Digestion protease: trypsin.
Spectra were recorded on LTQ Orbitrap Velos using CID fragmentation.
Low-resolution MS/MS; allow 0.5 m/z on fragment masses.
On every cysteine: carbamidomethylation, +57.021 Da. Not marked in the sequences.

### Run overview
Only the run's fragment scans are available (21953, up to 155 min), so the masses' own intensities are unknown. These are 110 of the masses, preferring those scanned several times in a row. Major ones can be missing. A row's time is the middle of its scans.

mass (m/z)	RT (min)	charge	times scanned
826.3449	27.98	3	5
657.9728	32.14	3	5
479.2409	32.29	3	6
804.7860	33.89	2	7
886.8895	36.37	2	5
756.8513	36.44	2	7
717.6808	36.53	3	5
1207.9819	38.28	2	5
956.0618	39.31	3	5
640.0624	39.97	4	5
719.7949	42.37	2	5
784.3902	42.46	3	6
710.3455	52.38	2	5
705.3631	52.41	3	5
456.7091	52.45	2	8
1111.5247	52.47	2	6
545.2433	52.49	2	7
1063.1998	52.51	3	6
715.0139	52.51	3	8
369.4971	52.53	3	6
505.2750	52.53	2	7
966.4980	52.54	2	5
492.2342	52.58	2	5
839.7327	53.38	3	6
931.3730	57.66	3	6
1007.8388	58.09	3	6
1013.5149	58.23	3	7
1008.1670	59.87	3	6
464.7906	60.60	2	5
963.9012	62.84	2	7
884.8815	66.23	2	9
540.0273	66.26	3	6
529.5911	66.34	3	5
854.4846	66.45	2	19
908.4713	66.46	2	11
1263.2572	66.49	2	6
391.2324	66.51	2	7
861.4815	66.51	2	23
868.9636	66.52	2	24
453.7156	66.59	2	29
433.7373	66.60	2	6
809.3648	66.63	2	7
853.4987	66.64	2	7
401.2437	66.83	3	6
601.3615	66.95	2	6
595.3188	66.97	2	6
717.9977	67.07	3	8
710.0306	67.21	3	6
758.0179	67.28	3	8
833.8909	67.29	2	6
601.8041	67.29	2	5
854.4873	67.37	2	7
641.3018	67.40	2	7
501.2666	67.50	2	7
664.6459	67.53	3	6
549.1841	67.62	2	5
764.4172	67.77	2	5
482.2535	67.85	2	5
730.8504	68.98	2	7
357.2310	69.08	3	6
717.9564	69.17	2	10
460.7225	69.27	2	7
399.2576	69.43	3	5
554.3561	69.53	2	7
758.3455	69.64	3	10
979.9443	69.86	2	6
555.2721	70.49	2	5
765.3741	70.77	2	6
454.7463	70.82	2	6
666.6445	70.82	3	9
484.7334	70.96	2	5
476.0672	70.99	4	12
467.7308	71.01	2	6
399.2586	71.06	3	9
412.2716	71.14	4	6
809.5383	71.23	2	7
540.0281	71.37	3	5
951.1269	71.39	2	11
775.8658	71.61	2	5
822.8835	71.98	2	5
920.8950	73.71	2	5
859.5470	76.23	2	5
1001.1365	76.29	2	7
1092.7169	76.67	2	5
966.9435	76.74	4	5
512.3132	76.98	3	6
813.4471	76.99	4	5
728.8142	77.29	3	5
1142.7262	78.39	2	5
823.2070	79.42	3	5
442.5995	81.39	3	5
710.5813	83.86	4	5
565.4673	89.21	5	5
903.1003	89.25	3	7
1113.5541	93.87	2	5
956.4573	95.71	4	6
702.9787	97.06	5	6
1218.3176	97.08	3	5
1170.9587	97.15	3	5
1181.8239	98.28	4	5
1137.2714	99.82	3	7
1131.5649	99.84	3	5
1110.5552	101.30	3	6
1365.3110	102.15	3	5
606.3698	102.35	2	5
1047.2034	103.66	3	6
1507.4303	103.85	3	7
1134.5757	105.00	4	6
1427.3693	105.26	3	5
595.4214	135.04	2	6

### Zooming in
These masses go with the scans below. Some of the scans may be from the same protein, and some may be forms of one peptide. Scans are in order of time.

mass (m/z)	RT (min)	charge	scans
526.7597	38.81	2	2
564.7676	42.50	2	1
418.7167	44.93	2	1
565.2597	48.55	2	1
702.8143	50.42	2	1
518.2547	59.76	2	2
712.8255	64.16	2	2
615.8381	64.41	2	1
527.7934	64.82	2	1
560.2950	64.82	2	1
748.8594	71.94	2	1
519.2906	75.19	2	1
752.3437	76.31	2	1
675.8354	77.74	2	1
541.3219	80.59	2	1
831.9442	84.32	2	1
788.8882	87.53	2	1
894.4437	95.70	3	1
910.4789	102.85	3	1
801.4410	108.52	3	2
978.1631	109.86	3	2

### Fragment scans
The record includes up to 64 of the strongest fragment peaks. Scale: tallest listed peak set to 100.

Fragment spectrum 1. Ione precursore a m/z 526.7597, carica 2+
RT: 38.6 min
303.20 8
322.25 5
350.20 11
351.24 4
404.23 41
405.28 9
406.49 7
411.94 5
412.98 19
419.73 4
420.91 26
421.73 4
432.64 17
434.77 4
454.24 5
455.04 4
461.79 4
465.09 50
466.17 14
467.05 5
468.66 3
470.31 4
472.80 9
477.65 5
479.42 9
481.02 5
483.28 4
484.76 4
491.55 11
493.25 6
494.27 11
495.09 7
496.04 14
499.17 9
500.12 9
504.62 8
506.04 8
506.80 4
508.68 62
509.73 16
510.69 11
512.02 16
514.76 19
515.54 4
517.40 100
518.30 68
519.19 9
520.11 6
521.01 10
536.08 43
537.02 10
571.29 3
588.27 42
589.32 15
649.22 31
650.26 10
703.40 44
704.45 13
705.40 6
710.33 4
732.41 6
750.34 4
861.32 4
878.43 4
Labelled peaks: y2 +QR = 303.20; y3 +T = 404.23; y4 +L = 517.40; y5 +A = 588.27; y6 +D = 703.40; y7++ +H = 420.91; b3 +[Gln->pyro-Glu]-QTH = 350.20; b4 +D = 465.09; b5 +A = 536.08; b6 +L = 649.22; b7 +T = 750.34; b8 +Q = 878.43; y4-H2O = 499.17; y5-NH3 = 571.29; b7-H2O = 732.41; b8-NH3 = 861.32; a3 = 322.25; b3 13C = 351.24; y3 13C = 405.28; b4 13C = 466.17; b5 13C = 537.02; y5 13C = 589.32; b6 13C = 650.26; y6 13C = 704.45
Candidates, best first: {"[Gln->pyro-Glu]-QTHDALTQR": 0.99}

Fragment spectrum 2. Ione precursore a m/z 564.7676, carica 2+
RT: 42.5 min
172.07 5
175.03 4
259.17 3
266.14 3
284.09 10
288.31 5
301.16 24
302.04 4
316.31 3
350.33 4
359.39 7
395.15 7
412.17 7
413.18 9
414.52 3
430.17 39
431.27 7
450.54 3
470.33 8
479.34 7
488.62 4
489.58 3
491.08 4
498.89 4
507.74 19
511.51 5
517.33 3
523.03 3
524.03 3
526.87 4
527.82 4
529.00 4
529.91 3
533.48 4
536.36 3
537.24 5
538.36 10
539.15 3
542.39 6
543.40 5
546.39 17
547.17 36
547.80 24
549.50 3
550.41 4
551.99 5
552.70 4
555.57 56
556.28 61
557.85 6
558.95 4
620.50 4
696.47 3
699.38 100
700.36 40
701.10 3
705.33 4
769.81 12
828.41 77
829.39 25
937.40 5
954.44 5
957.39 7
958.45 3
Labelled peaks: y1 +R = 175.03; y2 +L = 288.31; y3 +A = 359.39; y6 +PNE = 699.38; y7 +E = 828.41; y8 +E = 957.39; y9++ +G = 507.74; b2 +NG = 172.07; b3 +E = 301.16; b4 +E = 430.17; b9 = 954.44; b3-NH3 = 284.09; b4-H2O = 412.17; b4-NH3 = 413.18; b9-NH3 = 937.40; y4-H2O or y8-H2O++ = 470.33; precursor-H2O++ = 555.57; b4 13C = 431.27; y6 13C = 700.36; y7 13C = 829.39; y8 13C = 958.45
Candidates, best first: {"NGEEPNEALR": 0.99}

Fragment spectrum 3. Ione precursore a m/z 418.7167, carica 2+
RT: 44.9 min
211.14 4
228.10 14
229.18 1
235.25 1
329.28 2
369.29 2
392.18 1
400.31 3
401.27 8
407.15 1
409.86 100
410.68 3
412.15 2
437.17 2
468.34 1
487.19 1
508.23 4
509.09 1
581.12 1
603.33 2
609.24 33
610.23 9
Labelled peaks: y3 +FDR = 437.17; y4 +A = 508.23; y5 +T = 609.24; y6++ +Q = 369.29; b2 +VQ = 228.10; b4 +TA = 400.31; b2-NH3 = 211.14; precursor-H2O++ = 409.86; y4 13C = 509.09; y5 13C = 610.23
Candidates, best first: {"VQTAFDR": 0.98}

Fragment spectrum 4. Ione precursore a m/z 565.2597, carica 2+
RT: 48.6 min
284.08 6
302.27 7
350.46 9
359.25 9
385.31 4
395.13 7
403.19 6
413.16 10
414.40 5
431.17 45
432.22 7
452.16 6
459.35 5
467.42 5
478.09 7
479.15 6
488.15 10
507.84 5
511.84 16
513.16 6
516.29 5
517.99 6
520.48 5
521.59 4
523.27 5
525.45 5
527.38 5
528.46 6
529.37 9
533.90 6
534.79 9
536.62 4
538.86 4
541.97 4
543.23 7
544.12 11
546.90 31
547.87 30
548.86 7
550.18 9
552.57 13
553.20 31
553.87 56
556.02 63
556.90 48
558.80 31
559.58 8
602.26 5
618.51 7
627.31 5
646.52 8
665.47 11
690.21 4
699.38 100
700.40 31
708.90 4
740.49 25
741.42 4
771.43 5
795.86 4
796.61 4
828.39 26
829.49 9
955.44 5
Relative to scan 2, this peptide measures about 0.98 Da heavier. The peaks in common include scan 2's y3, y6 and y7.
Labelled peaks: y3 +ALR = 359.25; y4 +E = 488.15; y5 +N = 602.26; y6 +P = 699.38; y6++ = 350.46; y7 +E = 828.39; b4 = 431.17; b7 +PNE = 771.43; b9 +AL = 955.44; b3-H2O = 284.08; b4-H2O = 413.16; a4 = 403.19; precursor-H2O++ = 556.02; b4 13C = 432.22; y6 13C = 700.40; y7 13C = 829.49
Candidates, best first: {"N[Deamidated]GEEPNEALR": 0.98}

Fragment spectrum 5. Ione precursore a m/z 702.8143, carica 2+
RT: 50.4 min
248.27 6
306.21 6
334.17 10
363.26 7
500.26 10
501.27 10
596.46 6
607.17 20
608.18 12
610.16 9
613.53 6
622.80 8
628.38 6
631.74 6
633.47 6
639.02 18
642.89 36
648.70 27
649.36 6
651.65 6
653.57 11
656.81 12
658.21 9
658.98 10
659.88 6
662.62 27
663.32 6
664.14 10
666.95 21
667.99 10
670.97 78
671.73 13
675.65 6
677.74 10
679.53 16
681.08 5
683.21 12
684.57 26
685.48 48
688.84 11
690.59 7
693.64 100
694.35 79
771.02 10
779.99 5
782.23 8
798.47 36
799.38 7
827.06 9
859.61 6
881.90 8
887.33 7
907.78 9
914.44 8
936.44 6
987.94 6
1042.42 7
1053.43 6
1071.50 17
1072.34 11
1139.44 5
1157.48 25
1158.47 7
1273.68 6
Labelled peaks: y2 +TK = 248.27; y4 +HD = 500.26; y5 +L = 613.53; y7 +GQ = 798.47; y10 +GTD = 1071.50; b2 +M[Oxidation]W = 334.17; b5 +GTD = 607.17; b6 +G = 664.14; b9 +QLH = 1042.42; b10 +D = 1157.48; y10-H2O = 1053.43; b8-H2O = 887.33; b10-H2O = 1139.44; a2 = 306.21; precursor-H2O++ = 693.64; y7 13C = 799.38; y10 13C = 1072.34; b10 13C = 1158.47
Candidates, best first: {"M[Oxidation]WGTDGQLHDTK": 0.98}

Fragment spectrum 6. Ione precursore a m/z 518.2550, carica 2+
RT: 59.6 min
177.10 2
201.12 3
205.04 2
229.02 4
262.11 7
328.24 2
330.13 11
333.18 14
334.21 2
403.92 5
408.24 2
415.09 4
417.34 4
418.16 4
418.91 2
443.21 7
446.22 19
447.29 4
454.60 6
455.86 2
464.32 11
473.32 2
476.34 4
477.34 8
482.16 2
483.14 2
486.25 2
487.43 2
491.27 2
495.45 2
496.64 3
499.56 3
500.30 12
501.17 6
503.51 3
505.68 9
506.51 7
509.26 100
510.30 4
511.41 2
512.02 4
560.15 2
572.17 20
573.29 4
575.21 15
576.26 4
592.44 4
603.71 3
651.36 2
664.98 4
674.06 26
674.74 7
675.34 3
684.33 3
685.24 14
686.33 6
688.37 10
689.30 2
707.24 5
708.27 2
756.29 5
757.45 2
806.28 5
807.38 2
Labelled peaks: y2 +DK = 262.11; y3 +A = 333.18; y4 +I = 446.22; y5 +E = 575.21; y6 +L = 688.37; b2 +EA = 201.12; b3-H2O = 330.13; b4-H2O = 443.21; b5-H2O = 572.17; b6-H2O = 685.24; b7-H2O = 756.29; a6 = 675.34; precursor-H2O++ = 509.26; y4 13C = 447.29; b5-H2O 13C = 573.29; y5 13C = 576.26; b6-H2O 13C = 686.33; y6 13C = 689.30; b7-H2O 13C = 757.45
Candidates, best first: {"EAM[Oxidation]LEIADK": 0.99}

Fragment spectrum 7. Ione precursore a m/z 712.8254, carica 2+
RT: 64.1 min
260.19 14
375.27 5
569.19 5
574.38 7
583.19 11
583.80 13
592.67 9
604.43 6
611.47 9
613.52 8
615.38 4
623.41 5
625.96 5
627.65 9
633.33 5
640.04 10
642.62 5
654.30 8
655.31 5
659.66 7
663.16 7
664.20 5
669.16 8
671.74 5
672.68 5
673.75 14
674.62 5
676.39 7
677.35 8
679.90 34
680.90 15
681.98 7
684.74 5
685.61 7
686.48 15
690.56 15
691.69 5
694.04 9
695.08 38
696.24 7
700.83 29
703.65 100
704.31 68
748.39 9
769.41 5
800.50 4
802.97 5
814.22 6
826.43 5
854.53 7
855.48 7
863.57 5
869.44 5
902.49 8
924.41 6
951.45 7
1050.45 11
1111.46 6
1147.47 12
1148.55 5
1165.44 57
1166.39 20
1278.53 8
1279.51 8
Labelled peaks: y2 +IK = 260.19; y3 +D = 375.27; y5 +HV = 611.47; y6 +H = 748.39; y7 +D = 863.57; b6 = 677.35; b7 +H = 814.22; b8 +H = 951.45; b9 +V = 1050.45; b10 +D = 1165.44; b10++ = 583.19; b11 +I = 1278.53; b11++ = 640.04; b10-H2O = 1147.47; precursor-H2O++ = 703.65; b10 13C = 1166.39; b11 13C = 1279.51
Candidates, best first: {"[Gln->pyro-Glu]-QTSFDDHHVDIK": 0.99}

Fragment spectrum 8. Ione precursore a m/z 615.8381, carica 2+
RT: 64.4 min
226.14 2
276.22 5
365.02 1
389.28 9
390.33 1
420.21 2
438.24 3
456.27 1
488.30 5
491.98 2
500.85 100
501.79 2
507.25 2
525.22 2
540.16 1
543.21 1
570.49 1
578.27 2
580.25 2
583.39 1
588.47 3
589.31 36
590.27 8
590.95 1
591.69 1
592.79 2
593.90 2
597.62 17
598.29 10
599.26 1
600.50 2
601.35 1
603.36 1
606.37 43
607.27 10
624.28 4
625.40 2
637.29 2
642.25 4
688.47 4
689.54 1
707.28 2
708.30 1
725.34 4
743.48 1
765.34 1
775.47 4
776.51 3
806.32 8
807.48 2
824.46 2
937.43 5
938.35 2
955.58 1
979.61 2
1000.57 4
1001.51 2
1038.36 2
Labelled peaks: y2 +TR = 276.22; y3 +I = 389.28; y4 +V = 488.30; y5 +T = 589.31; y6 +V = 688.47; y7 +S = 775.47; y9 +PQ = 1000.57; y9++ = 500.85; b6 = 642.25; y9-H2O++ = 491.98; b4-H2O = 438.24; b5-H2O = 525.22; b6-H2O = 624.28; b7-H2O = 725.34; b9-H2O = 937.43; precursor-H2O++ = 606.37; y3 13C = 390.33; y5 13C = 590.27; y6 13C = 689.54; y7 13C = 776.51; b9-H2O 13C = 938.35; y9 13C = 1001.51
Candidates, best first: {"ETPQSVTVITR": 0.99}

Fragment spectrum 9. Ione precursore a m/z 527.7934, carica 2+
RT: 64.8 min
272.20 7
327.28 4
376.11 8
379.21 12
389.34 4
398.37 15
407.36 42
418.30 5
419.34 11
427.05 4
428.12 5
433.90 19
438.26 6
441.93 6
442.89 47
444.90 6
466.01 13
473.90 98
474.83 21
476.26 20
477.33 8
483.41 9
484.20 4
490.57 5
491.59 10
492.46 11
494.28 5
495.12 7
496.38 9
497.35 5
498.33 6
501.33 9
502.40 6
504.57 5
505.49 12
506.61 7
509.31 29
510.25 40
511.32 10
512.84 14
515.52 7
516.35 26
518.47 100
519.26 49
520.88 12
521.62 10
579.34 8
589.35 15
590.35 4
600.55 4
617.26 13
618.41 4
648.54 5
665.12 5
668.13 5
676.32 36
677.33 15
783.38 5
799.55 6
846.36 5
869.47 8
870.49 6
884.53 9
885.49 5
Labelled peaks: y2 +PR = 272.20; y3 +F = 419.34; y4 +G = 476.26; y5 +L = 589.35; y6 +S = 676.32; y7++ +H = 407.36; y8 +A = 884.53; y8++ = 442.89; y9++ +V = 492.46; b4 = 379.21; b6 +SL = 579.34; b8 +GF = 783.38; a5 = 438.26; precursor-H2O++ = 518.47; y4 13C = 477.33; y5 13C = 590.35; y6 13C = 677.33; y8 13C = 885.49
Candidates, best first: {"AVAHSLGFPR": 0.99}

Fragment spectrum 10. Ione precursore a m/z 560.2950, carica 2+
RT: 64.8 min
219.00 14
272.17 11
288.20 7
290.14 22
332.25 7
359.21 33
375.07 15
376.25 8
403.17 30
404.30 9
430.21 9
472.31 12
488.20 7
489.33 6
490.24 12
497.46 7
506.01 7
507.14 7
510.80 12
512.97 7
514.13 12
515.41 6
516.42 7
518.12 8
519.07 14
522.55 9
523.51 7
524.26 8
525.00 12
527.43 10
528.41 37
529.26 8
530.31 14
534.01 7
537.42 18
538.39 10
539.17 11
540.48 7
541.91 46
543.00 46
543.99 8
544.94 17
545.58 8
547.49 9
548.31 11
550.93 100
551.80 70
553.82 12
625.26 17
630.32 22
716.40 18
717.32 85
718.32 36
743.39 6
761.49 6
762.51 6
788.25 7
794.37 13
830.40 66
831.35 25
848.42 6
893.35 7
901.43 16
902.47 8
Labelled peaks: y2 +PR = 272.17; y3 +S = 359.21; y4 +L = 472.31; y6 +AS = 630.32; y7 +S = 717.32; y8 +I = 830.40; y9 +A = 901.43; b2 +M[Oxidation]A = 219.00; b3 +A = 290.14; b4 +I = 403.17; b5 +S = 490.24; b8 +ASL = 761.49; b9 +S = 848.42; b8-H2O = 743.39; a4 = 375.07; precursor-H2O++ = 550.93; b4 13C = 404.30; y7 13C = 718.32; y8 13C = 831.35; y9 13C = 902.47
Candidates, best first: {"M[Oxidation]AAISASLSPR": 0.99}

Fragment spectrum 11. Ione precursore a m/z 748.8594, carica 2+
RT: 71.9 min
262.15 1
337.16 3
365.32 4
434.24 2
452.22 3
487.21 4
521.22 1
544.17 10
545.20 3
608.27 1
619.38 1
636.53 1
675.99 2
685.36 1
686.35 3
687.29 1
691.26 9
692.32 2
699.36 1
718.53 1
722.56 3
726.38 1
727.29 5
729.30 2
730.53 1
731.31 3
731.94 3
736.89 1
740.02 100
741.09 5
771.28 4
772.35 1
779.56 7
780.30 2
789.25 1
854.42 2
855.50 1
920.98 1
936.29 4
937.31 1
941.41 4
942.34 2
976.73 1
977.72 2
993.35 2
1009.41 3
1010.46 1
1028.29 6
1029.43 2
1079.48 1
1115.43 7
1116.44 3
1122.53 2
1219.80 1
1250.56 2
Labelled peaks: y5 = 487.21; y6 +G = 544.17; y7 +F = 691.26; y8 +Y = 854.42; y9 +S = 941.41; y10 +S = 1028.29; y11 +S = 1115.43; y7-H2O++ = 337.16; b5-NH3 = 452.22; b9-NH3 = 936.29; precursor-H2O++ = 740.02; y6 13C = 545.20; y7 13C = 692.32; y8 13C = 855.50; b9-NH3 13C = 937.31; y9 13C = 942.34; y10 13C = 1029.43; y11 13C = 1116.44
Candidates, best first: {"QPGVSSSYFGPGASR": 0.99}

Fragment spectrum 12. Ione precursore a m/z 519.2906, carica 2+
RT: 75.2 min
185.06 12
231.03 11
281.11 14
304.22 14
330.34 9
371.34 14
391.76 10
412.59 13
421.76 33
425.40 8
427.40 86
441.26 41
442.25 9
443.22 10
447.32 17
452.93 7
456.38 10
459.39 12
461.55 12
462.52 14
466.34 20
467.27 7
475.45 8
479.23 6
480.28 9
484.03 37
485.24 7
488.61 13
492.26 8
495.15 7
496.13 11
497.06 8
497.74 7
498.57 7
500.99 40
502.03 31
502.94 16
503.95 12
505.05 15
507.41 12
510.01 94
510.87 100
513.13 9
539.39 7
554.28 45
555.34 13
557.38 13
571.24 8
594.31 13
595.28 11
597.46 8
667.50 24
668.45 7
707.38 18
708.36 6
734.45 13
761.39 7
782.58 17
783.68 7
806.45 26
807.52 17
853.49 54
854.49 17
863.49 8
Labelled peaks: y2 +ER = 304.22; y3 +H = 441.26; y4 +I = 554.28; y5 +I = 667.50; y6 +D = 782.58; y6++ = 391.76; y7 +A = 853.49; y7++ = 427.40; y8++ +L = 484.03; b2 +AL = 185.06; b4 +AD = 371.34; b6 +II = 597.46; b7 +H = 734.45; b8 +E = 863.49; b5-H2O = 466.34; precursor-H2O++ = 510.01; y3 13C = 442.25; b5-H2O 13C = 467.27; y4 13C = 555.34; y5 13C = 668.45; y6 13C = 783.68; y7 13C = 854.49
Candidates, best first: {"ALADIIHER": 0.99}

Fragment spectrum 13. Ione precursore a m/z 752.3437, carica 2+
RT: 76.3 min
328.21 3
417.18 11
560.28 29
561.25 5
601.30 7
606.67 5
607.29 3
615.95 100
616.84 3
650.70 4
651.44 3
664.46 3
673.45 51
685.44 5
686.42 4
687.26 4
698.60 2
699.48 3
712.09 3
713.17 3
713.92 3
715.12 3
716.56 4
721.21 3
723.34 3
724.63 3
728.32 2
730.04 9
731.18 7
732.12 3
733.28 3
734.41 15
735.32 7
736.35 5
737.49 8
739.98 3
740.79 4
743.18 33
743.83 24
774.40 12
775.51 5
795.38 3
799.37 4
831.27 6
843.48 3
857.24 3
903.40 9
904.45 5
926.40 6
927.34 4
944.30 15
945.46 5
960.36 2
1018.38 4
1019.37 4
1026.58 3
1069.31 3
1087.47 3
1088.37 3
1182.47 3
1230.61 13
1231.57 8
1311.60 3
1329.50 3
Labelled peaks: y3 +LER = 417.18; y4 +E[Methyl] = 560.28; y6 +TI = 774.40; y7 +E = 903.40; y8 +D = 1018.38; y10 +PD = 1230.61; y10++ = 615.95; b6 = 601.30; b7 +E = 730.04; b8 +T = 831.27; b9 +I = 944.30; b10 +E[Methyl] = 1087.47; b12 +LE = 1329.50; b9-H2O = 926.40; b10-H2O = 1069.31; b11-H2O = 1182.47; b12-H2O = 1311.60; y5 or y11++ = 673.45; precursor-H2O++ = 743.18; y4 13C = 561.25; y6 13C = 775.51; y7 13C = 904.45; b9-H2O 13C = 927.34; b9 13C = 945.46; y10 13C = 1231.57
Candidates, best first: {"GTDPDDETIE[Methyl]LER": 0.90}

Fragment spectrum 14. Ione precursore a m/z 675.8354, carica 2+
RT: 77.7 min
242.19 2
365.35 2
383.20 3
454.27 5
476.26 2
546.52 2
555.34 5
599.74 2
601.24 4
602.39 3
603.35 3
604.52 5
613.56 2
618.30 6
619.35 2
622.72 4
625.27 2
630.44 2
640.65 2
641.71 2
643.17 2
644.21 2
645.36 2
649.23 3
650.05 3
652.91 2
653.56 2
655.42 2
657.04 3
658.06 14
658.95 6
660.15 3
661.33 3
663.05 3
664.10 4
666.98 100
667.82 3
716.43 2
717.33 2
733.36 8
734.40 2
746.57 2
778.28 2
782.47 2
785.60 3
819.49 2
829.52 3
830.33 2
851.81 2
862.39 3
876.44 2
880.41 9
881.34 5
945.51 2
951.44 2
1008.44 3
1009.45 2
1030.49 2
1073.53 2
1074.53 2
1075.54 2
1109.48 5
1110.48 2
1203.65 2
Labelled peaks: y7 = 880.41; y9 +GA = 1008.44; y10 +T = 1109.48; y10++ = 555.34; y7-H2O = 862.39; b4-NH3 = 383.20; b5-NH3 = 454.27; precursor-H2O++ = 666.98; y7 13C = 881.34; y9 13C = 1009.45; y10 13C = 1110.48
Candidates, best first: {"QLTGAFDSNIER": 0.99}

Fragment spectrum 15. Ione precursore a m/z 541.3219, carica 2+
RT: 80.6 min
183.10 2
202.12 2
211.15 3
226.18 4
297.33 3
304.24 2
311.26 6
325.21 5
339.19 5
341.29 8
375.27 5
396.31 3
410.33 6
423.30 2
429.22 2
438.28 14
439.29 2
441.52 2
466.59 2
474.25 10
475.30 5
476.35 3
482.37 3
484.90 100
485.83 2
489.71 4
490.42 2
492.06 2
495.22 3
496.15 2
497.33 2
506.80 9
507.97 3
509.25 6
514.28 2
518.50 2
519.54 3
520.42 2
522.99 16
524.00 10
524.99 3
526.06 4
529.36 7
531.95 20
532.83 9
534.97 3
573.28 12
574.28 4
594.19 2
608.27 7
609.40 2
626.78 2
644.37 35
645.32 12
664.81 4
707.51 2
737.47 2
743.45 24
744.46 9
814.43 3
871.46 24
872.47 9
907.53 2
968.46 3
Labelled peaks: y2 +ER = 304.24; y3 +A = 375.27; y4 +V = 474.25; y5 +V = 573.28; y6 +A = 644.37; y7 +V = 743.45; y8 +A = 814.43; y9 +G = 871.46; y10 +P = 968.46; y10++ = 484.90; b2 +LP = 211.15; b4 +GA = 339.19; b5 +V = 438.28; b6 +A = 509.25; b7 +V = 608.27; b8 +V = 707.51; b10 +AE = 907.53; a2 = 183.10; a4 = 311.26; b5 13C = 439.29; y5 13C = 574.28; b7 13C = 609.40; y6 13C = 645.32; y7 13C = 744.46; y9 13C = 872.47
Candidates, best first: {"LPGAVAVVAER": 0.99}

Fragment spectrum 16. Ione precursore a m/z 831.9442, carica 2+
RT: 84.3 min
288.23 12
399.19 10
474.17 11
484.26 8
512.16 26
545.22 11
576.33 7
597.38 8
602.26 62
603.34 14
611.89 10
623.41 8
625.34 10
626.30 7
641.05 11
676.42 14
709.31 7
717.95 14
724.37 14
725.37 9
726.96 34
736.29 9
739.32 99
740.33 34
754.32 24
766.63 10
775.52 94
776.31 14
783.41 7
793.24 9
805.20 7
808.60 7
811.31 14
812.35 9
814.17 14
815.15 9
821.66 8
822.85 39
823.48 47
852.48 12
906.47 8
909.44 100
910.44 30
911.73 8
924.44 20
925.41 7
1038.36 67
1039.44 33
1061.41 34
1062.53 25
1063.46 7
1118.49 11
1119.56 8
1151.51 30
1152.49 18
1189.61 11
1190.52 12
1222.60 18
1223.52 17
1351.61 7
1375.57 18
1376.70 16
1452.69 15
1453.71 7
Labelled peaks: y2 +LR = 288.23; y4 +GE = 474.17; y5 +A = 545.22; y6 +G = 602.26; y7 +H = 739.32; y8 +I = 852.48; y9 +G = 909.44; y10 +E = 1038.36; y11 +I = 1151.51; y11++ = 576.33; y12 +A = 1222.60; y12++ = 611.89; y13 +E = 1351.61; y13++ = 676.42; y14 +T = 1452.69; y14++ = 726.96; y15++ +P = 775.52; b5 = 512.16; b6 +I = 625.34; b7 +E = 754.32; b8 +G = 811.31; b9 +I = 924.44; b10 +H = 1061.41; b11 +G = 1118.49; b12 +A = 1189.61; b14 +GE = 1375.57; y3-H2O = 399.19; y14-H2O++ = 717.95; b7-H2O = 736.29; b8-H2O = 793.24; b9-H2O = 906.47; a5 = 484.26; a6 = 597.38; a8 = 783.41; precursor-H2O++ = 822.85; y6 13C = 603.34; y7 13C = 740.33; b8 13C = 812.35; y9 13C = 910.44; b9 13C = 925.41; y10 13C = 1039.44; b10 13C = 1062.53; b11 13C = 1119.56; y11 13C = 1152.49; y12 13C = 1223.52; b14 13C = 1376.70; y14 13C = 1453.71
Candidates, best first: {"IPTEAIEGIHGAGELR": 0.99}

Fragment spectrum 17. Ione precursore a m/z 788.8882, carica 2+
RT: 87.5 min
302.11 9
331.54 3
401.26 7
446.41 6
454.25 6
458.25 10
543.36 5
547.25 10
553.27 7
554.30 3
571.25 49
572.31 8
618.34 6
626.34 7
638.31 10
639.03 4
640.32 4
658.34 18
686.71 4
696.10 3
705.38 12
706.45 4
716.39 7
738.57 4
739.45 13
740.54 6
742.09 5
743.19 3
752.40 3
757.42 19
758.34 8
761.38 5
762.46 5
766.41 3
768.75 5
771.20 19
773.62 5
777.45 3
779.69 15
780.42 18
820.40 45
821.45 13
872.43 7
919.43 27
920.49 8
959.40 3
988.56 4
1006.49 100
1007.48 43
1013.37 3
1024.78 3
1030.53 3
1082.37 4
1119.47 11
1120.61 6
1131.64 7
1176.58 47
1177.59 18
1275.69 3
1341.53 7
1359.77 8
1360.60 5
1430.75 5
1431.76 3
Labelled peaks: none
Candidates, best first: no confident match

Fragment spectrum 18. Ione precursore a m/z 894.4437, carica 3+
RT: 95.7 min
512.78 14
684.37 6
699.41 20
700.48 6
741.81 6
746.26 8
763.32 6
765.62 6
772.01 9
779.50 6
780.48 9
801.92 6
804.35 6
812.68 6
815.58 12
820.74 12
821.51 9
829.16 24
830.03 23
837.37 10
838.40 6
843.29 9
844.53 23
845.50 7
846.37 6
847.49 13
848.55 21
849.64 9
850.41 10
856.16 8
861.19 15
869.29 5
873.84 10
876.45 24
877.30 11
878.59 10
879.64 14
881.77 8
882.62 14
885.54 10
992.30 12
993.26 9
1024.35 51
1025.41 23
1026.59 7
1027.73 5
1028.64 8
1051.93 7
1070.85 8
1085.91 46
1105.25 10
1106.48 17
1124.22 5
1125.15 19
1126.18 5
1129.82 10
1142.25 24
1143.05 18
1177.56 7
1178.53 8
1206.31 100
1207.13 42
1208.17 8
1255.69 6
Labelled peaks: y6 = 699.41; y9 +PLD = 1024.35; y9++ = 512.78; y20++ = 1085.91; y21++ +L = 1142.25; y23++ +GA = 1206.31; y24++ +V = 1255.69; b20++ or y18++ = 992.30; y6 13C = 700.48; y9 13C = 1025.41
Candidates, best first: {"NGVGALDASSLSYDHAVPLDPVNVDR": 0.90}

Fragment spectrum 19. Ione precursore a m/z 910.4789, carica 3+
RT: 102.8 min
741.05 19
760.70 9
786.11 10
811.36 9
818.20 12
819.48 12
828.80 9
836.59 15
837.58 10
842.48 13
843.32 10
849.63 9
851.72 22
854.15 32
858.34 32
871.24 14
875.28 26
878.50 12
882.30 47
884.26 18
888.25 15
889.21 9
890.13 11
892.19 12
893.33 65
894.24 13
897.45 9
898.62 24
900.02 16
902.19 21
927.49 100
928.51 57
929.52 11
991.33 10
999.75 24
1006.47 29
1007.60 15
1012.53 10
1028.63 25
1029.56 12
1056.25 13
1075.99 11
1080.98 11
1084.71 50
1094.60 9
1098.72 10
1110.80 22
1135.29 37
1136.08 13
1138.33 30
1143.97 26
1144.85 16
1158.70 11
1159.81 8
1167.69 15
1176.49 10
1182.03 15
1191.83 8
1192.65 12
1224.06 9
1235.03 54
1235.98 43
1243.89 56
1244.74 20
Labelled peaks: y8 = 927.49; y9 +T = 1028.63; y15++ = 898.62; y17++ +DS = 999.75; y18++ +L = 1056.25; y19++ +G = 1084.71; y20++ +T = 1135.29; y22++ +SI = 1235.03; b15++ = 851.72; b16++ +T = 902.19; b22++ = 1243.89; y21++ or y10 = 1191.83; y8 13C = 928.51; y9 13C = 1029.56
Candidates, best first: {"LFSITGLDSHPELQYTPFTPQIPK": 0.90}

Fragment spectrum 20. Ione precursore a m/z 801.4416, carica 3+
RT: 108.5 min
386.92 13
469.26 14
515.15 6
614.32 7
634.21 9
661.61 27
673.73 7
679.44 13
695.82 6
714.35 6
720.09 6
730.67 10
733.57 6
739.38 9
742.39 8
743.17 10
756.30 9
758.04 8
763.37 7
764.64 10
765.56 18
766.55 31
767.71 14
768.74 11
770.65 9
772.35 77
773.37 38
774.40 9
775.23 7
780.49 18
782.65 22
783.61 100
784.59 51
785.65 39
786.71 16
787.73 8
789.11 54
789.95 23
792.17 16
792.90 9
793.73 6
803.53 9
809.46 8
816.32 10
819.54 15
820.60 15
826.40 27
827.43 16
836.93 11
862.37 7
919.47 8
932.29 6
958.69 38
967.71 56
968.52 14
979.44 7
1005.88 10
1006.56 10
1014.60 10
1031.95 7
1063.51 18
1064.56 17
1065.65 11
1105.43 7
Labelled peaks: y7 = 772.35; y7++ = 386.92; y10 +GSF = 1063.51; y15++ = 789.11; y16++ +F = 862.37; y18++ +PL = 967.71; b5 = 469.26; b7 +PL = 679.44; b8 +F = 826.40; b15++ = 742.39; b20++ = 1014.60; b8-NH3 = 809.46; b15-H2O++ = 733.57; y9 or b10-H2O = 1006.56; y7 13C = 773.37; b8 13C = 827.43
Candidates, best first: {"AGLNLPLFPTTTIGSFPQTASIR": 0.90}

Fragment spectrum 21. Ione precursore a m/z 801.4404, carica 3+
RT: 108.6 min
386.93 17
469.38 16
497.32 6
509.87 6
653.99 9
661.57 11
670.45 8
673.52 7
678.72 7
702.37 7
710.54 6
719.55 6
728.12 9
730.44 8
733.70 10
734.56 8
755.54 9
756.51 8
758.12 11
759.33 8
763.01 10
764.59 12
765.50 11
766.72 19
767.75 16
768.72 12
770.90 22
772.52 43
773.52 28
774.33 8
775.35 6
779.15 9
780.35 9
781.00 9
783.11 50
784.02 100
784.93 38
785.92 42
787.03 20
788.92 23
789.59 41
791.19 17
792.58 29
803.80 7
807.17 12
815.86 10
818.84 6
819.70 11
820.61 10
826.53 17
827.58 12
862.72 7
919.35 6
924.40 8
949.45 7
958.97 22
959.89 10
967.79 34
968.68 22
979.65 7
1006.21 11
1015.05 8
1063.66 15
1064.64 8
Same precursor as scan 20 and at about the same time. Shared peaks include that scan's b5, b8, y7, y7++, y10, y15++, y16++ and y18++.
Labelled peaks: y7 = 772.52; y7++ = 386.93; y10 +GSF = 1063.66; y15++ = 788.92; y16++ +F = 862.72; y18++ +PL = 967.79; b5 = 469.38; b8 +PLF = 826.53; b13++ = 670.45; y7-NH3 = 755.54; b15-H2O++ = 733.70; b16-H2O++ = 807.17; b7-H2O or b13-H2O++ = 661.57; y7 13C = 773.52; y10 13C = 1064.64
Candidates, best first: {"AGLNLPLFPTTTIGSFPQTASIR": 0.90}

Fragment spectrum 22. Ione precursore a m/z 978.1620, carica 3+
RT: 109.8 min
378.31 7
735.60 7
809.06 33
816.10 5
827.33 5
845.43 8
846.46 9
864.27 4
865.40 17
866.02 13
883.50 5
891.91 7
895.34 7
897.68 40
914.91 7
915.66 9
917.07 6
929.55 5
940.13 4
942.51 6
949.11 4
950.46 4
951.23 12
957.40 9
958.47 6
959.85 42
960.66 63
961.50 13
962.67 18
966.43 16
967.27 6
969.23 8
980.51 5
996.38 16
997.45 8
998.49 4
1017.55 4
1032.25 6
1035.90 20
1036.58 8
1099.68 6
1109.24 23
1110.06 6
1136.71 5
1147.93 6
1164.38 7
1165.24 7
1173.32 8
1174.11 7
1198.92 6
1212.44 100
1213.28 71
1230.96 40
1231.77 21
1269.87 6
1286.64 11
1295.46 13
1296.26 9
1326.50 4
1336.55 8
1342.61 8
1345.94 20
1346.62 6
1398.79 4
Labelled peaks: y9 = 1017.55; y12 +HDE = 1398.79; y13++ +A = 735.60; y14++ +F = 809.06; y15++ +L = 865.40; y16++ +V = 914.91; y19++ +LGA = 1035.90; y20++ +M[Oxidation] = 1109.24; y21++ +Q = 1173.32; y22++ +D = 1230.96; y23++ +E = 1295.46; y24++ +T = 1345.94; y24+++ = 897.68; b18++ = 1032.25; b7-H2O = 845.43; b7-NH3 = 846.46; y23-NH3++ or y23-H2O++ = 1286.64
Candidates, best first: {"ELTEDQM[Oxidation]LGAVLFAHDEFQVVINAVK": 0.99}

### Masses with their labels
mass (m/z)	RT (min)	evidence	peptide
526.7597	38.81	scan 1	[Gln->pyro-Glu]-QTHDALTQR
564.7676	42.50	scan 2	NGEEPNEALR
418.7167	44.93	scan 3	VQTAFDR
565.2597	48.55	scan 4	N[Deamidated]GEEPNEALR
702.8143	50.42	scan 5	M[Oxidation]WGTDGQLHDTK
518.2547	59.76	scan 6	EAM[Oxidation]LEIADK
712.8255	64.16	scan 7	[Gln->pyro-Glu]-QTSFDDHHVDIK
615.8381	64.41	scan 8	ETPQSVTVITR
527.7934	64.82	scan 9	AVAHSLGFPR
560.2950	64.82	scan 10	M[Oxidation]AAISASLSPR
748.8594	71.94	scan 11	QPGVSSSYFGPGASR
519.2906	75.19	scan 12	ALADIIHER
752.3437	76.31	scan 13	GTDPDDETIE[Methyl]LER
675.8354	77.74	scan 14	QLTGAFDSNIER
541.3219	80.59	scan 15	LPGAVAVVAER
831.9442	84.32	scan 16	IPTEAIEGIHGAGELR
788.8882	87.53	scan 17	unknown
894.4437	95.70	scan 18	NGVGALDASSLSYDHAVPLDPVNVDR
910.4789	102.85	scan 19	LFSITGLDSHPELQYTPFTPQIPK
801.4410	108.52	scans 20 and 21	AGLNLPLFPTTTIGSFPQTASIR
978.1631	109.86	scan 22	ELTEDQM[Oxidation]LGAVLFAHDEFQVVINAVK